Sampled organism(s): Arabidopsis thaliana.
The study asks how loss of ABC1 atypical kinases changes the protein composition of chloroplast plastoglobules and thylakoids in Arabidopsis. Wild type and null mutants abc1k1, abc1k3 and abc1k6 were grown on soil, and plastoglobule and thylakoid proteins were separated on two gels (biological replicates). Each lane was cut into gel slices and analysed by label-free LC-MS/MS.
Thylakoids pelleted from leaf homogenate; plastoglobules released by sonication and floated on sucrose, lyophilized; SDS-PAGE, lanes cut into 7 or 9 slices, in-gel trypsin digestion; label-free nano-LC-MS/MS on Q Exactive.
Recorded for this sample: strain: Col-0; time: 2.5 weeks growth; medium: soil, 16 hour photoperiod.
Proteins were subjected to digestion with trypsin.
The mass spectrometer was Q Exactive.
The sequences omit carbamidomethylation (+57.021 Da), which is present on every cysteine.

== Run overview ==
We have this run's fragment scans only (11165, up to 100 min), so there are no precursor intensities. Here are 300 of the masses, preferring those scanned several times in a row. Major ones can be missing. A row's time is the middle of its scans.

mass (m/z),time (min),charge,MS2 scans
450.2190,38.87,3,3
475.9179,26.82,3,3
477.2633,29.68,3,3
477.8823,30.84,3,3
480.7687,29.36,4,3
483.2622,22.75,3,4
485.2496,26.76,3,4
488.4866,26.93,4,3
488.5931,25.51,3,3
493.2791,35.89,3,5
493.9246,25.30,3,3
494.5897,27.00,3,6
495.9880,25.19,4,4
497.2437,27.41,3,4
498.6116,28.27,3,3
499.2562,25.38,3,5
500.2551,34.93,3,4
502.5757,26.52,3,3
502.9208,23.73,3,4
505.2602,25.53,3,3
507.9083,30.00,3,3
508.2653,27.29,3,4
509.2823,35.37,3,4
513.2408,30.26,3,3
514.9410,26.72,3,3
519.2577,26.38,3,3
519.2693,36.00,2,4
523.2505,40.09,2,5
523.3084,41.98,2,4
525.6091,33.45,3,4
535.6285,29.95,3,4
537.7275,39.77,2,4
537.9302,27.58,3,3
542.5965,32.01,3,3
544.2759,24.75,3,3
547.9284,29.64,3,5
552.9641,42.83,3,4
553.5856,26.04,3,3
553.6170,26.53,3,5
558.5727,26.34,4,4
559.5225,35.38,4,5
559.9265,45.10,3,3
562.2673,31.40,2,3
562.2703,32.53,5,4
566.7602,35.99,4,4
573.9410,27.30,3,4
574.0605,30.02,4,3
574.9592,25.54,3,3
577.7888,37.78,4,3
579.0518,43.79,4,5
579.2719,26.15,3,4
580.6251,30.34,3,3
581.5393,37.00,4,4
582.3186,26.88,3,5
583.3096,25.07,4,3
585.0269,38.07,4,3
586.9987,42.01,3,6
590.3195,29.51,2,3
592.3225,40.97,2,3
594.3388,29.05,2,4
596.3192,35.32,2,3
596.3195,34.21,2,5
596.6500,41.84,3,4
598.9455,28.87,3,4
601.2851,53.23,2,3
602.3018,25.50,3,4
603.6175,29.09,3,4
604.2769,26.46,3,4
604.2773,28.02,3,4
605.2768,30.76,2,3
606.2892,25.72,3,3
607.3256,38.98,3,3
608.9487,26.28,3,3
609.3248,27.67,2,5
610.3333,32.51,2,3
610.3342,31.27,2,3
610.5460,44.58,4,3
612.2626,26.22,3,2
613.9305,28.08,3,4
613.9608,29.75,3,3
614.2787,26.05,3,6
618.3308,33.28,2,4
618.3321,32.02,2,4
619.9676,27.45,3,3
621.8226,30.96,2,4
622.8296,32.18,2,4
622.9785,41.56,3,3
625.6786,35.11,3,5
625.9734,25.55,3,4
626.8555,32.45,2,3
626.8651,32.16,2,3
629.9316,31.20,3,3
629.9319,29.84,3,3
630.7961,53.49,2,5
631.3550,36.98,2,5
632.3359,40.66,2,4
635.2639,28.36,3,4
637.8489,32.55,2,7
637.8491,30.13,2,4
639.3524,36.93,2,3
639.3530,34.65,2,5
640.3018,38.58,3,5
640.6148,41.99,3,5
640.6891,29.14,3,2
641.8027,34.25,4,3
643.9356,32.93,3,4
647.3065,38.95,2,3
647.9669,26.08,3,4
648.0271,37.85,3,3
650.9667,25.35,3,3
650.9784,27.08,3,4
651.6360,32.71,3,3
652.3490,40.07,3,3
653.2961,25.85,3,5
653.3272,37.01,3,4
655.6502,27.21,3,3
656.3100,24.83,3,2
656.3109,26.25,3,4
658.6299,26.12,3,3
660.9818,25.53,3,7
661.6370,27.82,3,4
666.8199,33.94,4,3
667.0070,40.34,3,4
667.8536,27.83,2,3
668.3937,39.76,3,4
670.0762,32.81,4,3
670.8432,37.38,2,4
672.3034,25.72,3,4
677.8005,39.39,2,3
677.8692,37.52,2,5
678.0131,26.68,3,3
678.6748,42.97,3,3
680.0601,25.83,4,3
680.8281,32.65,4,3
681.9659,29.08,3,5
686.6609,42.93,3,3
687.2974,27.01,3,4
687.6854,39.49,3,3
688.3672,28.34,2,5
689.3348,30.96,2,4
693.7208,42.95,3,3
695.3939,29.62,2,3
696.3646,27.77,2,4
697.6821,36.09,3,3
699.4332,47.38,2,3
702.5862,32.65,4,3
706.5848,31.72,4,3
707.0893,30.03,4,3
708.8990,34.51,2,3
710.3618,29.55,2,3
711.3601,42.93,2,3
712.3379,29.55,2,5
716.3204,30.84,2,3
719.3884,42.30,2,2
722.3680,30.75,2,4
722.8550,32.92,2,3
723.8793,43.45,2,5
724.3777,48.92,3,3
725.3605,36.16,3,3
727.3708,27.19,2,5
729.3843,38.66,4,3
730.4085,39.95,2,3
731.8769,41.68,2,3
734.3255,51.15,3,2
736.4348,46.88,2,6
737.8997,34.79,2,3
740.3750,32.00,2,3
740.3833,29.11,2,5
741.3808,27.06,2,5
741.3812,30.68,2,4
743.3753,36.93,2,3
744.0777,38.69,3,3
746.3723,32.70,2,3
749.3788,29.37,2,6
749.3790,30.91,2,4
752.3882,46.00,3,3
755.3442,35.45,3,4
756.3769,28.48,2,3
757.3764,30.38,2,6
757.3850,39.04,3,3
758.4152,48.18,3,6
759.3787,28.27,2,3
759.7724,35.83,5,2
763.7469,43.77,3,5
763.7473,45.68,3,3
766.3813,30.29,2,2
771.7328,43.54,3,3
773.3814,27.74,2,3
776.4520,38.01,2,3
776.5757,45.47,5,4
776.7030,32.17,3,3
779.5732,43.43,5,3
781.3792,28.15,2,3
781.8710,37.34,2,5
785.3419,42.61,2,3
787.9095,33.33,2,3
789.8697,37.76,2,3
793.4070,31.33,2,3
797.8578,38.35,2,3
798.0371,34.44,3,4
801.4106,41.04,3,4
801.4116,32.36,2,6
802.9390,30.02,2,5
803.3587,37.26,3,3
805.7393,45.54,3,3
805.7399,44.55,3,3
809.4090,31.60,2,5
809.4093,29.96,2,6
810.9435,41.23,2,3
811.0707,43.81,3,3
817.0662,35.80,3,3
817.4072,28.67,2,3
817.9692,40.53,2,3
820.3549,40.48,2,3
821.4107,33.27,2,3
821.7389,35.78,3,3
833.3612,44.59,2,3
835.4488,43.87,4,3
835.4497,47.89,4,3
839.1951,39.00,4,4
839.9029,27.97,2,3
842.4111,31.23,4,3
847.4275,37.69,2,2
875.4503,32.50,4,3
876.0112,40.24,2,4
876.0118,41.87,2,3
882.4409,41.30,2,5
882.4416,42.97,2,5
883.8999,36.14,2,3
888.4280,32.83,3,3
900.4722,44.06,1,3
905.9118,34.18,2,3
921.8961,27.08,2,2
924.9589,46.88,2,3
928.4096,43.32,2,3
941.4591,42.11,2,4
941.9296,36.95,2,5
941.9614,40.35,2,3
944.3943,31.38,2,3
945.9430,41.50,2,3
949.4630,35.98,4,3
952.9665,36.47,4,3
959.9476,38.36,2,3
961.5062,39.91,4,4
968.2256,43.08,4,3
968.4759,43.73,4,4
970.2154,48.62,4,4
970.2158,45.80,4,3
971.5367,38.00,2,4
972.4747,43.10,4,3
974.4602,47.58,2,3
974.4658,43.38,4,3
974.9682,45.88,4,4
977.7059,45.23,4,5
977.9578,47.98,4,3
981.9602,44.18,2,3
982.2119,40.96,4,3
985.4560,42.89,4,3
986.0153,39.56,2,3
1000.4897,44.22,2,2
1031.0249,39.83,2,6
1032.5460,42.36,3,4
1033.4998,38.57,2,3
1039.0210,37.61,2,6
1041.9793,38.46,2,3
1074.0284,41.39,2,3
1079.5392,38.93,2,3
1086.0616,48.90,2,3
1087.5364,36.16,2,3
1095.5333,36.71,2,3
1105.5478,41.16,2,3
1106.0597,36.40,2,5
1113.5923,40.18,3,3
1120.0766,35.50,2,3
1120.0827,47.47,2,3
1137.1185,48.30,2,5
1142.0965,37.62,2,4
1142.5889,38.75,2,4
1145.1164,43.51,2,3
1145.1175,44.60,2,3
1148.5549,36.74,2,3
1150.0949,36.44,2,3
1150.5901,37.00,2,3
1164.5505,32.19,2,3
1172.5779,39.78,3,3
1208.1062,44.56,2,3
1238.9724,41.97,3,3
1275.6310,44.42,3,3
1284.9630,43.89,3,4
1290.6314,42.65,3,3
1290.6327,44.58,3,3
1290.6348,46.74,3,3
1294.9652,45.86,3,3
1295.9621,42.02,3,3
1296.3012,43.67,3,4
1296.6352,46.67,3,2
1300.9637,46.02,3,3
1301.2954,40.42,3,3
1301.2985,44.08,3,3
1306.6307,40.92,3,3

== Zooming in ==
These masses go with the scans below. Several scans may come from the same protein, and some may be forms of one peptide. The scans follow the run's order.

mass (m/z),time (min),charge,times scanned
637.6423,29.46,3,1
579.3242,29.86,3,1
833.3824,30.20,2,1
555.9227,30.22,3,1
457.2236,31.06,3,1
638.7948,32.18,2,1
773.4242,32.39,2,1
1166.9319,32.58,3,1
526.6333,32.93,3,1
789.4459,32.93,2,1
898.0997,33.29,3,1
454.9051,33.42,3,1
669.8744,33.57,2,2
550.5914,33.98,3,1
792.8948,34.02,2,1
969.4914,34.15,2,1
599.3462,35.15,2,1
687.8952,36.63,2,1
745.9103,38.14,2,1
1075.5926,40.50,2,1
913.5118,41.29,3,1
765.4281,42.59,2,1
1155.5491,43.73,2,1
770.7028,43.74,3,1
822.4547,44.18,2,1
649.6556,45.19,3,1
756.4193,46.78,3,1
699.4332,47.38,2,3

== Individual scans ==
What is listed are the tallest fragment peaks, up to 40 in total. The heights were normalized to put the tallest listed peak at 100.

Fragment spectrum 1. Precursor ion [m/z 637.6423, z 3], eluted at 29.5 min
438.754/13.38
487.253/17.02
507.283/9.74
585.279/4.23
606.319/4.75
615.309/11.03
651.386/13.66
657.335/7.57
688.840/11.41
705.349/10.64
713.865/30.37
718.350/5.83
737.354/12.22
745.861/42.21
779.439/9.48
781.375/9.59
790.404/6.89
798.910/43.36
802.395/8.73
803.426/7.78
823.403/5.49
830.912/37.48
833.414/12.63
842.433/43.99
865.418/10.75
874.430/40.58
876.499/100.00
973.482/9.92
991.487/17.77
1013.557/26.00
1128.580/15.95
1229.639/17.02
Peak annotations: y7^2 438.754; y8^2 507.283; y10-H2O^2 606.319; y5 651.386; y11^2 688.840; y12-CH4SO^2 713.865; y12-NH3^2 737.354; y12^2 745.861; y6 779.439; y14-CH4SO^2 798.910; y13^2 802.395; y14^2 830.912; y15-CH4SO^2 842.433; y15-H2O^2 865.418; y15^2 874.430; y7 876.499; y8 1013.557; y9 1128.580; y10 1229.639
Proposed sequence: YSGLNM(+15.99)TDHPQYITVR
Confidence: firm, 99%

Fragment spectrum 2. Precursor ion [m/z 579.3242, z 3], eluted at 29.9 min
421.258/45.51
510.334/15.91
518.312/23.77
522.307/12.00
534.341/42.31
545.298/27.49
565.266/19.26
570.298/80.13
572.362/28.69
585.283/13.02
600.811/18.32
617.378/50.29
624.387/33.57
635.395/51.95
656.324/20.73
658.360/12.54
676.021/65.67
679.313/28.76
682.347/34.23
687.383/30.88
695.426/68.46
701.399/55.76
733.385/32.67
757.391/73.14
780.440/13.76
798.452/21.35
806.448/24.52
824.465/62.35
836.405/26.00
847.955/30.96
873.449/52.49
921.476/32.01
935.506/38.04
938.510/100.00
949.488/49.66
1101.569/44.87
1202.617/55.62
Peak annotations: b4 421.258; y4 510.334; b5 534.341; b6-H2O 617.378; y5 624.387; b6 635.395; y11^2 658.360; b12^2 682.347; y6 695.426; b7-H2O 780.440; b7 798.452; y7-H2O 806.448; y7 824.465; y8-NH3 921.476; y8 938.510; y9 1101.569; y10 1202.617
Proposed sequence: VHAILTYNEANHLIK
Confidence: firm, 98%

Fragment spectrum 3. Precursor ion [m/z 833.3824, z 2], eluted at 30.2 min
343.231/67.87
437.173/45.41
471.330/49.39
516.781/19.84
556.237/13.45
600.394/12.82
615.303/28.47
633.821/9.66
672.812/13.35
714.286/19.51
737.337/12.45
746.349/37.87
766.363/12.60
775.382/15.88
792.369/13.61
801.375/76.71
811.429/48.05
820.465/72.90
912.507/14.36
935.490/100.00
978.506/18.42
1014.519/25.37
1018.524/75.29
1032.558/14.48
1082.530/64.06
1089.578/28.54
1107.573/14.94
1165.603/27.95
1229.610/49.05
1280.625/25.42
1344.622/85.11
Peak annotations: y3 343.231; b4 437.173; y4 471.330; y10^2 615.303; y11^2 672.812; y12-H2O^2 737.337; y12^2 746.349; y7 820.465; y8 935.490; y9-CH4SO 1018.524; y9 1082.530; y10-CH4SO 1165.603; y10 1229.610; y11-CH4SO 1280.625; y11 1344.622
Proposed sequence: SSFDFM(+15.99)DGYEKPVK
Confidence: firm, 99%

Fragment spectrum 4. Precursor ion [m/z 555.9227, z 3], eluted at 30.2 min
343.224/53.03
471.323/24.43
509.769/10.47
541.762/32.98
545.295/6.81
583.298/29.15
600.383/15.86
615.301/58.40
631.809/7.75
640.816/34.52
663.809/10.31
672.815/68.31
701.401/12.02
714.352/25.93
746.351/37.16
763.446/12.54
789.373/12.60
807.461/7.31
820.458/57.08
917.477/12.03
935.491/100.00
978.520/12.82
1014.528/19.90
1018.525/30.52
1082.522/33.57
Same neutral mass as scan 3, in a different charge state and at about the same time. The peaks in common include that scan's y4, y7, y8, y9, y10^2, y11^2 and y12^2.
Peak annotations: y4 471.323; y9-CH4SO^2 509.769; y9^2 541.762; y10-CH4SO^2 583.298; y5 600.383; y10^2 615.301; y11-CH4SO^2 640.816; y11-H2O^2 663.809; y11^2 672.815; y12-CH4SO^2 714.352; y12^2 746.351; y6 763.446; y7 820.458; y8-H2O 917.477; y8 935.491; y9-CH4SO 1018.525; y9 1082.522
Proposed sequence: SSFDFM(+15.99)DGYEKPVK
Confidence: firm, 99%

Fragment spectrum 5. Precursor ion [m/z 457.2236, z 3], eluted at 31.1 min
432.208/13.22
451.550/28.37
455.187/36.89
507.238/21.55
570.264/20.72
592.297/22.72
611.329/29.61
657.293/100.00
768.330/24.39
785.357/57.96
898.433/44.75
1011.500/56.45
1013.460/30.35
Peak annotations: p-NH3^3 451.550; y8^2 507.238; y4 570.264; y10^2 592.297; y5 657.293; y6-NH3 768.330; y6 785.357; y7 898.433; y8 1013.460
Proposed sequence: WGLDLQSEHER
Confidence: firm, 99%

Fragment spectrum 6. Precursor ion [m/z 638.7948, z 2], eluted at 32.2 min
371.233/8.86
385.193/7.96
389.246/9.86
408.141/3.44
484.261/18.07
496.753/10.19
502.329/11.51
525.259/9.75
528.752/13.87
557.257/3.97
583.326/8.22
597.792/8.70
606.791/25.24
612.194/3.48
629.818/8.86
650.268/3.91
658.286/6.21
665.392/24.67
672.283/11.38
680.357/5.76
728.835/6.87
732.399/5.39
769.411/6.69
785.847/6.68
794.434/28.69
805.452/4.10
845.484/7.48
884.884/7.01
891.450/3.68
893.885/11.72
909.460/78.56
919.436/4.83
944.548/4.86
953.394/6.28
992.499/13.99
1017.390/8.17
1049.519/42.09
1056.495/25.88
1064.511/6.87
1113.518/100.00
Peak annotations: y3-H2O 371.233; y3 389.246; internal DEY 408.141; y8-CH4SO^2 496.753; y4 502.329; y8^2 528.752; y9^2 557.257; p-CH4SO^2 606.791; b5 612.194; y5 665.392; y6 794.434; y7-H2O 891.450; y7 909.460; b8-CH4SO 953.394; y8-CH4SO 992.499; b8 1017.390; y9-CH4SO 1049.519; y8 1056.495; y9 1113.518
Proposed sequence: YGM(+15.99)DEYLEIK
Confidence: firm, 99%

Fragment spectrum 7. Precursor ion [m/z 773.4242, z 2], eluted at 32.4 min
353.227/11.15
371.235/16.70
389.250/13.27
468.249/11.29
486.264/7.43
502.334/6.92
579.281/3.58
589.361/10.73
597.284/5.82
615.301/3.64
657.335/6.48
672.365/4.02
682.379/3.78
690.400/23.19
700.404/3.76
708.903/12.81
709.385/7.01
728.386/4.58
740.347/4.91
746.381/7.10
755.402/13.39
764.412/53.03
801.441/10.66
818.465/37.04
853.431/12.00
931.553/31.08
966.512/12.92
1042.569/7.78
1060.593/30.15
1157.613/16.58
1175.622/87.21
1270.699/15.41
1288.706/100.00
Peak annotations: b3 371.235; b4-H2O 468.249; b4 486.264; y4 502.334; y5 589.361; b5-H2O 597.284; b5 615.301; y6 690.400; y12^2 708.903; b6 728.386; p-H2O^2 764.412; y7-NH3 801.441; y7 818.465; y8 931.553; y9 1060.593; b10 1157.613; y10 1175.622; b11 1270.699; y11 1288.706
Proposed sequence: EKLDEIQTSLLEK
Confidence: firm, 99%

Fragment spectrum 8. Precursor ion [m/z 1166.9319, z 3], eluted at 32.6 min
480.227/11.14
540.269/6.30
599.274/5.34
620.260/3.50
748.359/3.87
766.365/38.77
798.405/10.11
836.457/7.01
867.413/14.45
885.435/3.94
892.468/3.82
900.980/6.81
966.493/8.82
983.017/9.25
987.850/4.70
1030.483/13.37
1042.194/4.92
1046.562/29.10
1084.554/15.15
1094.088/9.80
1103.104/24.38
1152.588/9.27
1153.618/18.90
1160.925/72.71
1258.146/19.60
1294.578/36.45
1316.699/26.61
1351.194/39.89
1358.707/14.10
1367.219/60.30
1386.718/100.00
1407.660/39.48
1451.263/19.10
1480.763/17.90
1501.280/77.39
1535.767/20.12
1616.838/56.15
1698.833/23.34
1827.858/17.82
Peak annotations: no ion series assigned
Proposed sequence: no confident match

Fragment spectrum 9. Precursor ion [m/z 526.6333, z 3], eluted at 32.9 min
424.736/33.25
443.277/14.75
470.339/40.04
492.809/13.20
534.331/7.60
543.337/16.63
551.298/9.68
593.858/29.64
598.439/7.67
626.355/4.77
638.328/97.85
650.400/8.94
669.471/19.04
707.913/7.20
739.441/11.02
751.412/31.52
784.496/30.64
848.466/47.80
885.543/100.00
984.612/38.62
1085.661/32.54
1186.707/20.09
Peak annotations: y8^2 443.277; y4 470.339; y9^2 492.809; y10-H2O^2 534.331; y10^2 543.337; y11^2 593.858; y12^2 650.400; y6 669.471; y13^2 707.913; y7 784.496; y8 885.543; y9 984.612; y10 1085.661; y11 1186.707
Proposed sequence: YDITTVTDAKPLIK
Confidence: firm, 99%

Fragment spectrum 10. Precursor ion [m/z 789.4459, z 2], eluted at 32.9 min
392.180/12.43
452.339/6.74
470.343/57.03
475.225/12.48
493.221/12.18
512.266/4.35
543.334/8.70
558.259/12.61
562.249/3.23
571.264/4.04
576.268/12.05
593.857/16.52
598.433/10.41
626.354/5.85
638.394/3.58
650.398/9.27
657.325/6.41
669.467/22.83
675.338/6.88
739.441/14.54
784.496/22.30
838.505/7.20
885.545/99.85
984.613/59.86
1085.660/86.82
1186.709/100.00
The same neutral mass as scan 9, in a different charge state and at about the same time. Shared peaks include scan 9's y7, y8, y9, y10, y10^2, y11, y11^2 and y12^2.
Peak annotations: b3 392.180; b4-H2O 475.225; y10^2 543.334; b5-H2O 576.268; y11^2 593.857; y5 598.433; y12^2 650.398; y6 669.467; b6-H2O 675.338; y7 784.496; y8 885.545; y9 984.613; y10 1085.660; y11 1186.709
Proposed sequence: YDITTVTDAKPLIK
Confidence: firm, 99%

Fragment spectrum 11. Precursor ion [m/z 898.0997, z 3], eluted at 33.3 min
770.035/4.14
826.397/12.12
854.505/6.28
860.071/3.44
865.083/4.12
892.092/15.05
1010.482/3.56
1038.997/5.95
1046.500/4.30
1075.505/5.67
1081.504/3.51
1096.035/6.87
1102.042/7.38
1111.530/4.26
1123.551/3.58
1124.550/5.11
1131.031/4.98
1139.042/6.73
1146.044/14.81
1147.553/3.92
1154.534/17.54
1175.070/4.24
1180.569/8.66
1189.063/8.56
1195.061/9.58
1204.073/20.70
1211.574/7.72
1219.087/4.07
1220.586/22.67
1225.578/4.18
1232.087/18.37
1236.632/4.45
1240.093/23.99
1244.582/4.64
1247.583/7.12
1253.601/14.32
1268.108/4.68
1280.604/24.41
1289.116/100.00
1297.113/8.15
Peak annotations: no ion series assigned
Proposed sequence: unassigned

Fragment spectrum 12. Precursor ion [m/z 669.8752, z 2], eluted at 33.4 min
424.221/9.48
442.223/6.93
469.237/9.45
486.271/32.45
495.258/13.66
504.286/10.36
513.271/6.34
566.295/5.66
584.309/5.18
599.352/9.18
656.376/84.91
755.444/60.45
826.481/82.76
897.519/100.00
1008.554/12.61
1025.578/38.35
Peak annotations: b4-H2O 424.221; y4-NH3 469.237; y4 486.271; b5-H2O 495.258; y10-H2O^2 504.286; b5 513.271; b6-H2O 566.295; b6 584.309; y5 599.352; y6 656.376; y7 755.444; y8 826.481; y9 897.519; y10-NH3 1008.554; y10 1025.578
Proposed sequence: EALQAAVGLPVDR
Confidence: firm, 99%

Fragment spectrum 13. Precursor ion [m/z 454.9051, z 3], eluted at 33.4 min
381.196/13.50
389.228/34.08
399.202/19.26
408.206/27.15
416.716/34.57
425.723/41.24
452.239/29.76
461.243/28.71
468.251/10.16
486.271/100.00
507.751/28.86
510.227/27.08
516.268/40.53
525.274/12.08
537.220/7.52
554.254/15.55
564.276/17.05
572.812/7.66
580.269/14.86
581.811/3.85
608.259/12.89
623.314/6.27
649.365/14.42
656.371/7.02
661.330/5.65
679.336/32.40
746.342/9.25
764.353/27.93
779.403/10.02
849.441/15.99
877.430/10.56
Peak annotations: no ion series assigned
Proposed sequence: no reliable match

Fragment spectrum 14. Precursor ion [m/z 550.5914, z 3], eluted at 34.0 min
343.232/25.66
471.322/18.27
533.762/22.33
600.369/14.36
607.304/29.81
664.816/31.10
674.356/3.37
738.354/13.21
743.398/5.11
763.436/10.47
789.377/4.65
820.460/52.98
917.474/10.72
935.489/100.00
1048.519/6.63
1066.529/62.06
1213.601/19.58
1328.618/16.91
Against scan 4, this peptide measures about 15.99 Da lighter. The peaks in common include scan 4's y4, y5, y6, y7 and y8. Moved by the same mass, divided by the ion's charge: that scan's y9 to 1066.529, y9^2 to 533.762, y10^2 to 607.304, y11^2 to 664.816, y12^2 to 738.354.
Peak annotations: y3 343.232; y4 471.322; y9^2 533.762; y5 600.369; y10^2 607.304; y11^2 664.816; y12^2 738.354; y6 763.436; y7 820.460; y8-H2O 917.474; y8 935.489; y9-H2O 1048.519; y9 1066.529; y10 1213.601; y11 1328.618
Proposed sequence: SSFDFMDGYEKPVK
Confidence: firm, 99%

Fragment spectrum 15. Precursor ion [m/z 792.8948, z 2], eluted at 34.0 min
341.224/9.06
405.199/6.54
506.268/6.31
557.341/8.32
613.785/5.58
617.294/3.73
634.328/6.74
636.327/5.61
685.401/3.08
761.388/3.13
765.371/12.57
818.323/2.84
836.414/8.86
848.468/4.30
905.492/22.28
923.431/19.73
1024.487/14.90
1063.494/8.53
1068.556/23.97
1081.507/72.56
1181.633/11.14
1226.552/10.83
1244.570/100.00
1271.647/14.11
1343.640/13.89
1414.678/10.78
Peak annotations: b4 341.224; y4 506.268; y11-H2O^2 613.785; y5-NH3 617.294; y5 634.328; y6 765.371; y7 836.414; y8 923.431; y9 1024.487; y10-H2O 1063.494; y10 1081.507; y11-H2O 1226.552; y11 1244.570; y12 1343.640; y13 1414.678
Proposed sequence: AVAVYGTSAMQEMVK
Confidence: firm, 99%

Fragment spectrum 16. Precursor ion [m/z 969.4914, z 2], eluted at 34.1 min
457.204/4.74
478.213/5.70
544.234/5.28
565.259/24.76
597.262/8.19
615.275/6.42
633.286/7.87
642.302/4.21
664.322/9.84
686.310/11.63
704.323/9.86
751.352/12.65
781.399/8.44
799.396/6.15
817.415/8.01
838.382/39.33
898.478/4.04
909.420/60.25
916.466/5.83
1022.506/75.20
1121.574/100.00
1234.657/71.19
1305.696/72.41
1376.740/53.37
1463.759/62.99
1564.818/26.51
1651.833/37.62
Peak annotations: b5-H2O 457.204; y4 478.213; b6-H2O 544.234; b7-H2O 615.275; b7 633.286; y6 664.322; b8-H2O 686.310; b8 704.323; y7 751.352; b9-H2O 799.396; b9 817.415; y8 838.382; b10-H2O 898.478; y9 909.420; b10 916.466; y10 1022.506; y11 1121.574; y12 1234.657; y13 1305.696; y14 1376.740; y15 1463.759; y16 1564.818; y17 1651.833
Proposed sequence: ASQSTSAAIVLASSVSDESK
Confidence: firm, 99%

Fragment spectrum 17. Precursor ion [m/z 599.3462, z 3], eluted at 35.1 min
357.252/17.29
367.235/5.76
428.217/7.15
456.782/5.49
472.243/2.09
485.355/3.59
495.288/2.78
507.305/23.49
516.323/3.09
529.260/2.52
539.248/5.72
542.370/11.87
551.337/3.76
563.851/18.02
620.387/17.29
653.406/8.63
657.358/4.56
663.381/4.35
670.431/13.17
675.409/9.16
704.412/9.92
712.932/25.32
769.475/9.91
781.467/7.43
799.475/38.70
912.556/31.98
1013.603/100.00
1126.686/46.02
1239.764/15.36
Peak annotations: y3 357.252; internal ELGQ 428.217; y8^2 456.782; internal TLEQ 472.243; y4 485.355; y9^2 507.305; b5-H2O 539.248; y5 542.370; y10^2 563.851; y11^2 620.387; y6-NH3 653.406; y6 670.431; y12-H2O^2 675.409; y13-NH3^2 704.412; y13^2 712.932; y14^2 769.475; y7-H2O 781.467; y7 799.475; y8 912.556; y9 1013.603; y10 1126.686; y11 1239.764
Proposed sequence: EELGQLITLEQGKPLK
Confidence: firm, 99%

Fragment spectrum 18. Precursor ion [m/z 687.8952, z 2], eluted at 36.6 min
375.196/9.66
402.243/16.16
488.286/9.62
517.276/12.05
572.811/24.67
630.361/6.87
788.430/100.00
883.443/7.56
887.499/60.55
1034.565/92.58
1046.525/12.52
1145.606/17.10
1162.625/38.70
Peak annotations: y3 402.243; b4 488.286; y4 517.276; y10-H2O^2 572.811; y5 630.361; y7 788.430; y8 887.499; y9 1034.565; y10-NH3 1145.606; y10 1162.625
Proposed sequence: LVQFVTGIDNIR
Confidence: firm, 99%

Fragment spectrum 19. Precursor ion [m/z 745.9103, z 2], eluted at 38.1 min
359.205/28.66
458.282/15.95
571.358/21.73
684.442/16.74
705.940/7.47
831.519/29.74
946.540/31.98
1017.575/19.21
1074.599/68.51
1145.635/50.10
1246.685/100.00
Peak annotations: y3 359.205; y5 571.358; y6 684.442; y7 831.519; y8 946.540; y9 1017.575; y10 1074.599; y11 1145.635; y12 1246.685
Proposed sequence: MITAGADFIIVPSR
Confidence: firm, 99%

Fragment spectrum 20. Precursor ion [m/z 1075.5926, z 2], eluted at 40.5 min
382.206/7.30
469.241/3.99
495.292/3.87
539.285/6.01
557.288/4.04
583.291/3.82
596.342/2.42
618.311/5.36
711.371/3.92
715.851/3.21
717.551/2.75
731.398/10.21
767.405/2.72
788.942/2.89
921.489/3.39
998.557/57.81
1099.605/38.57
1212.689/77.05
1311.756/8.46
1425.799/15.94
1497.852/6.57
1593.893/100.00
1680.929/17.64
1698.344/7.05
Peak annotations: internal PANVL 495.292; b5-H2O 539.285; internal PANVLT 596.342; y6 618.311; y7 731.398; y16-NH3^2 788.942; y10 998.557; y11 1099.605; y12 1212.689; y13 1311.756; y14 1425.799; y16 1593.893; y17 1680.929
Proposed sequence: ELINSPANVLTPAVLAEEAAK
Confidence: good, 90%

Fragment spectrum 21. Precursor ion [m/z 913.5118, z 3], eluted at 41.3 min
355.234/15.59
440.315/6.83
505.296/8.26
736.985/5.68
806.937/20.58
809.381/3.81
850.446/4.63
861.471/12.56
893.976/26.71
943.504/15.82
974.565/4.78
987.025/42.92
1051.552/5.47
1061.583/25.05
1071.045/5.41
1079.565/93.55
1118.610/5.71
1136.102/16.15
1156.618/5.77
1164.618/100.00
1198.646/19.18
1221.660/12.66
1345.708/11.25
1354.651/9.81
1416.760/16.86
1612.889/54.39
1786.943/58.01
Peak annotations: internal ALIG 355.234; y5 505.296; y16^2 806.937; y17^2 850.446; y9 861.471; y18^2 893.976; y19^2 943.504; y10 974.565; y20^2 987.025; y11 1061.583; y22-NH3^2 1071.045; y22^2 1079.565; y23^2 1136.102; y24^2 1164.618; y12 1198.646; y13 1345.708; y14 1416.760; y16 1612.889; y18 1786.943
Proposed sequence: IALIGLGQSVSSPVAFHSLGEAVATVSK
Confidence: firm, 99%

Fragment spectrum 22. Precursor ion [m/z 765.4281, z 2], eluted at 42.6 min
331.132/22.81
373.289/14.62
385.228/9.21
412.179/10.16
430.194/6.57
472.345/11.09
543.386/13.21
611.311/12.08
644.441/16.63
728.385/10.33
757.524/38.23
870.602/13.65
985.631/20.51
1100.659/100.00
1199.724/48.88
Peak annotations: b5-H2O 412.179; b5 430.194; y4 472.345; y5 543.386; y6 644.441; y7 757.524; y8 870.602; y9 985.631; y10 1100.659; y11 1199.724
Proposed sequence: GGSEVDDILTAVIIK
Confidence: firm, 99%

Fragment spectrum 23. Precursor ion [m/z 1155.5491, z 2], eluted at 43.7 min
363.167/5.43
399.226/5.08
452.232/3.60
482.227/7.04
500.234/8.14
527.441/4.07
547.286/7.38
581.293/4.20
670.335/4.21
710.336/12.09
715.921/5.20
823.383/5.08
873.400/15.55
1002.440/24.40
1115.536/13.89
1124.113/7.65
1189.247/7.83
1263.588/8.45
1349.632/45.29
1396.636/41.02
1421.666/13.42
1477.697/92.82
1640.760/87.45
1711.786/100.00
Peak annotations: internal AYGA 363.167; internal IGEV 399.226; b5-H2O 482.227; b5 500.234; b6-H2O 581.293; b7 670.335; y6 710.336; y7 873.400; y8 1002.440; y9 1115.536; y11 1349.632; y13 1477.697; y14 1640.760; y15 1711.786
Proposed sequence: EAIGEVAYGASFIEYYAEEAK
Confidence: good, 90%

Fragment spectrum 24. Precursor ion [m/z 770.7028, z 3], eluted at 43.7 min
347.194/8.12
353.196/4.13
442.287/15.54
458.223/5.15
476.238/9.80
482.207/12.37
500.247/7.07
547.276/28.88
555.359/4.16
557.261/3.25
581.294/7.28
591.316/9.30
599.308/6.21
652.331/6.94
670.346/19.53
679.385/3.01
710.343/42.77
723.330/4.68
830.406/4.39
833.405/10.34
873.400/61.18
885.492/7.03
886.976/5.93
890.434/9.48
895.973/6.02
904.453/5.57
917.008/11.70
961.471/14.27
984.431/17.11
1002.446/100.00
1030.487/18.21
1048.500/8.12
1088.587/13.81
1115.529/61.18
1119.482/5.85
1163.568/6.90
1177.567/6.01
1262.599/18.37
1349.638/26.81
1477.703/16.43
The same neutral mass as scan 23, in a different charge state and at about the same time. Shared peaks include scan 23's b5, b7, y6, y7, y8, y9, y11 and y13.
Peak annotations: y3 347.194; y4-H2O 458.223; y4 476.238; b5 500.247; y5 547.276; b6-H2O 581.294; b6 599.308; b7-H2O 652.331; b7 670.346; y6 710.343; b8 833.405; y7 873.400; b9 890.434; b10 961.471; y8-H2O 984.431; y8 1002.446; b11-H2O 1030.487; b11 1048.500; y9 1115.529; b12-H2O 1177.567; y10 1262.599; y11 1349.638; y13 1477.703
Proposed sequence: EAIGEVAYGASFIEYYAEEAK
Confidence: firm, 99%

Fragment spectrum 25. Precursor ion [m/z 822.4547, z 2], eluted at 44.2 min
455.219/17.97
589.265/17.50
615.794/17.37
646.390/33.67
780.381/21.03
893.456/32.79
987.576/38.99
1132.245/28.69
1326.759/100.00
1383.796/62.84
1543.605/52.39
Peak annotations: y9 987.576; y12 1326.759; y13 1383.796
Proposed sequence: M(+15.99)LGPEIDLIVADITK
Confidence: tentative, 60%

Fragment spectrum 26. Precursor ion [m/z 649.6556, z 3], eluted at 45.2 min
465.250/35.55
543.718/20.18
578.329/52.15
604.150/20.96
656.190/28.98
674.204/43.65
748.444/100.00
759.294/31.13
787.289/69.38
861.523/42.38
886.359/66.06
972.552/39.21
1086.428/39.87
Peak annotations: y4 465.250; y5 578.329; b6-H2O 656.190; b6 674.204; y7 748.444; a7 759.294; b7 787.289; y8 861.523; b8 886.359; y9-H2O 972.552; b10 1086.428
Proposed sequence: FDGNSELVAELVALNGFK + an aluminium ion in place of three protons (+23.958 Da) (site open)
Confidence: tentative, 40%

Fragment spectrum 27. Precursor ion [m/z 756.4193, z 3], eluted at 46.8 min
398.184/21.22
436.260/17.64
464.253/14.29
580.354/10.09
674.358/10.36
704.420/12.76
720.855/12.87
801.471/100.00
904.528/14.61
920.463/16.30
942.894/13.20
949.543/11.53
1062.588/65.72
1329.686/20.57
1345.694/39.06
Peak annotations: internal PWN 398.184; b5-NH3 464.253; b6 580.354; y6 704.420; y7 801.471; b10-H2O 904.528; y9 1062.588; y11 1345.694
Proposed sequence: QPVGVVGAITPWNFPLAMITR
Confidence: good, 90%

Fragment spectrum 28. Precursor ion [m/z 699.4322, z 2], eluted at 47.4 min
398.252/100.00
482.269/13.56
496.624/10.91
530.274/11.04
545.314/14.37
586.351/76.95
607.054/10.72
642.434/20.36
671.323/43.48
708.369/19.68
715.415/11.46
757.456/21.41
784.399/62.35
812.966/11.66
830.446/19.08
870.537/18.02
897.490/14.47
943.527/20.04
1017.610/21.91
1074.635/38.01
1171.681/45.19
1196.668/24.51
Peak annotations: y11^2 586.351; y6 642.434; y7 757.456; y8 870.537; y9 1017.610; y10 1074.635; y11 1171.681
Proposed sequence: LLPGFLDAIIGIR
Confidence: firm, 99%

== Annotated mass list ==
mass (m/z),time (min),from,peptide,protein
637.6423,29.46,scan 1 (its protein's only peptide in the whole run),YSGLNM(+15.99)TDHPQYITVR,HCAR (rests on one peptide)
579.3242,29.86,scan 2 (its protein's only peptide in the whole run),VHAILTYNEANHLIK,CRT2 (rests on one peptide)
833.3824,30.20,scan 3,SSFDFM(+15.99)DGYEKPVK,GBSS1
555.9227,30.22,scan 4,SSFDFM(+15.99)DGYEKPVK,GBSS1
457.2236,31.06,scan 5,WGLDLQSEHER,SYNO
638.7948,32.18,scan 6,YGM(+15.99)DEYLEIK,ALDH5F1
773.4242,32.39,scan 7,EKLDEIQTSLLEK,OVA6
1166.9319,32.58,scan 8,unknown,-
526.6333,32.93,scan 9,YDITTVTDAKPLIK,GBSS1
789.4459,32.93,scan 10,YDITTVTDAKPLIK,GBSS1
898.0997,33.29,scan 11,unknown,-
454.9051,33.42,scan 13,unknown,-
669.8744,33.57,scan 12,EALQAAVGLPVDR,GBSS1
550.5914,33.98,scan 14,SSFDFMDGYEKPVK,GBSS1
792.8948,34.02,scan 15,AVAVYGTSAMQEMVK,GBSS1
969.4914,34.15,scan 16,ASQSTSAAIVLASSVSDESK,LAP1
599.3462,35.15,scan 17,EELGQLITLEQGKPLK,ALDH5F1
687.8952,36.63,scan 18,LVQFVTGIDNIR,SYNO
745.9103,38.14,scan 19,MITAGADFIIVPSR,GBSS1
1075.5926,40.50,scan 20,ELINSPANVLTPAVLAEEAAK,LAP1
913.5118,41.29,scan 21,IALIGLGQSVSSPVAFHSLGEAVATVSK,LAP1
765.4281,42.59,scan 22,GGSEVDDILTAVIIK,hypothetical protein (A0A7G2ESL0)
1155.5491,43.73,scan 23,EAIGEVAYGASFIEYYAEEAK,ALDH5F1
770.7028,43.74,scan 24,EAIGEVAYGASFIEYYAEEAK,ALDH5F1
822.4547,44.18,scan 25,M(+15.99)LGPEIDLIVADITK (uncertain),"NAD(P)-binding Rossmann-fold superfamily protein (F4JRN8), if the peptide is right"
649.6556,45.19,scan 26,"FDGNSELVAELVALNGFK and an aluminium ion in place of three protons (+23.958 Da), position not fixed by the fragments (only a guess)","STR4, if the peptide is right"
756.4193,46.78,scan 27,QPVGVVGAITPWNFPLAMITR,ALDH5F1
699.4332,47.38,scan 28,LLPGFLDAIIGIR,TIG

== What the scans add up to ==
- Scans 3, 4, 9, 10, 12, 14, 15 and 19: 5 peptides of Granule-bound starch synthase 1, chloroplastic/amyloplastic (GBSS1, Q9MAQ0). These scans cover residues 289-302, 373-399, 471-484 and 548-562 of its 610 residues.
- Scans 5 and 18: 2 peptides of Asparagine--tRNA ligase, chloroplastic/mitochondrial (SYNO, O48593). These scans cover residues 433-443 and 542-553 of its 567 residues.
- Scans 6, 17, 23, 24 and 27: 4 peptides of Succinate-semialdehyde dehydrogenase, mitochondrial (ALDH5F1, Q9SAK4). These scans cover residues 130-166, 187-207 and 509-518 of its 528 residues.
- Scans 16, 20 and 21: 3 peptides of Leucine aminopeptidase 1 (LAP1, P30184). These scans cover residues 97-144 and 207-227 of its 520 residues.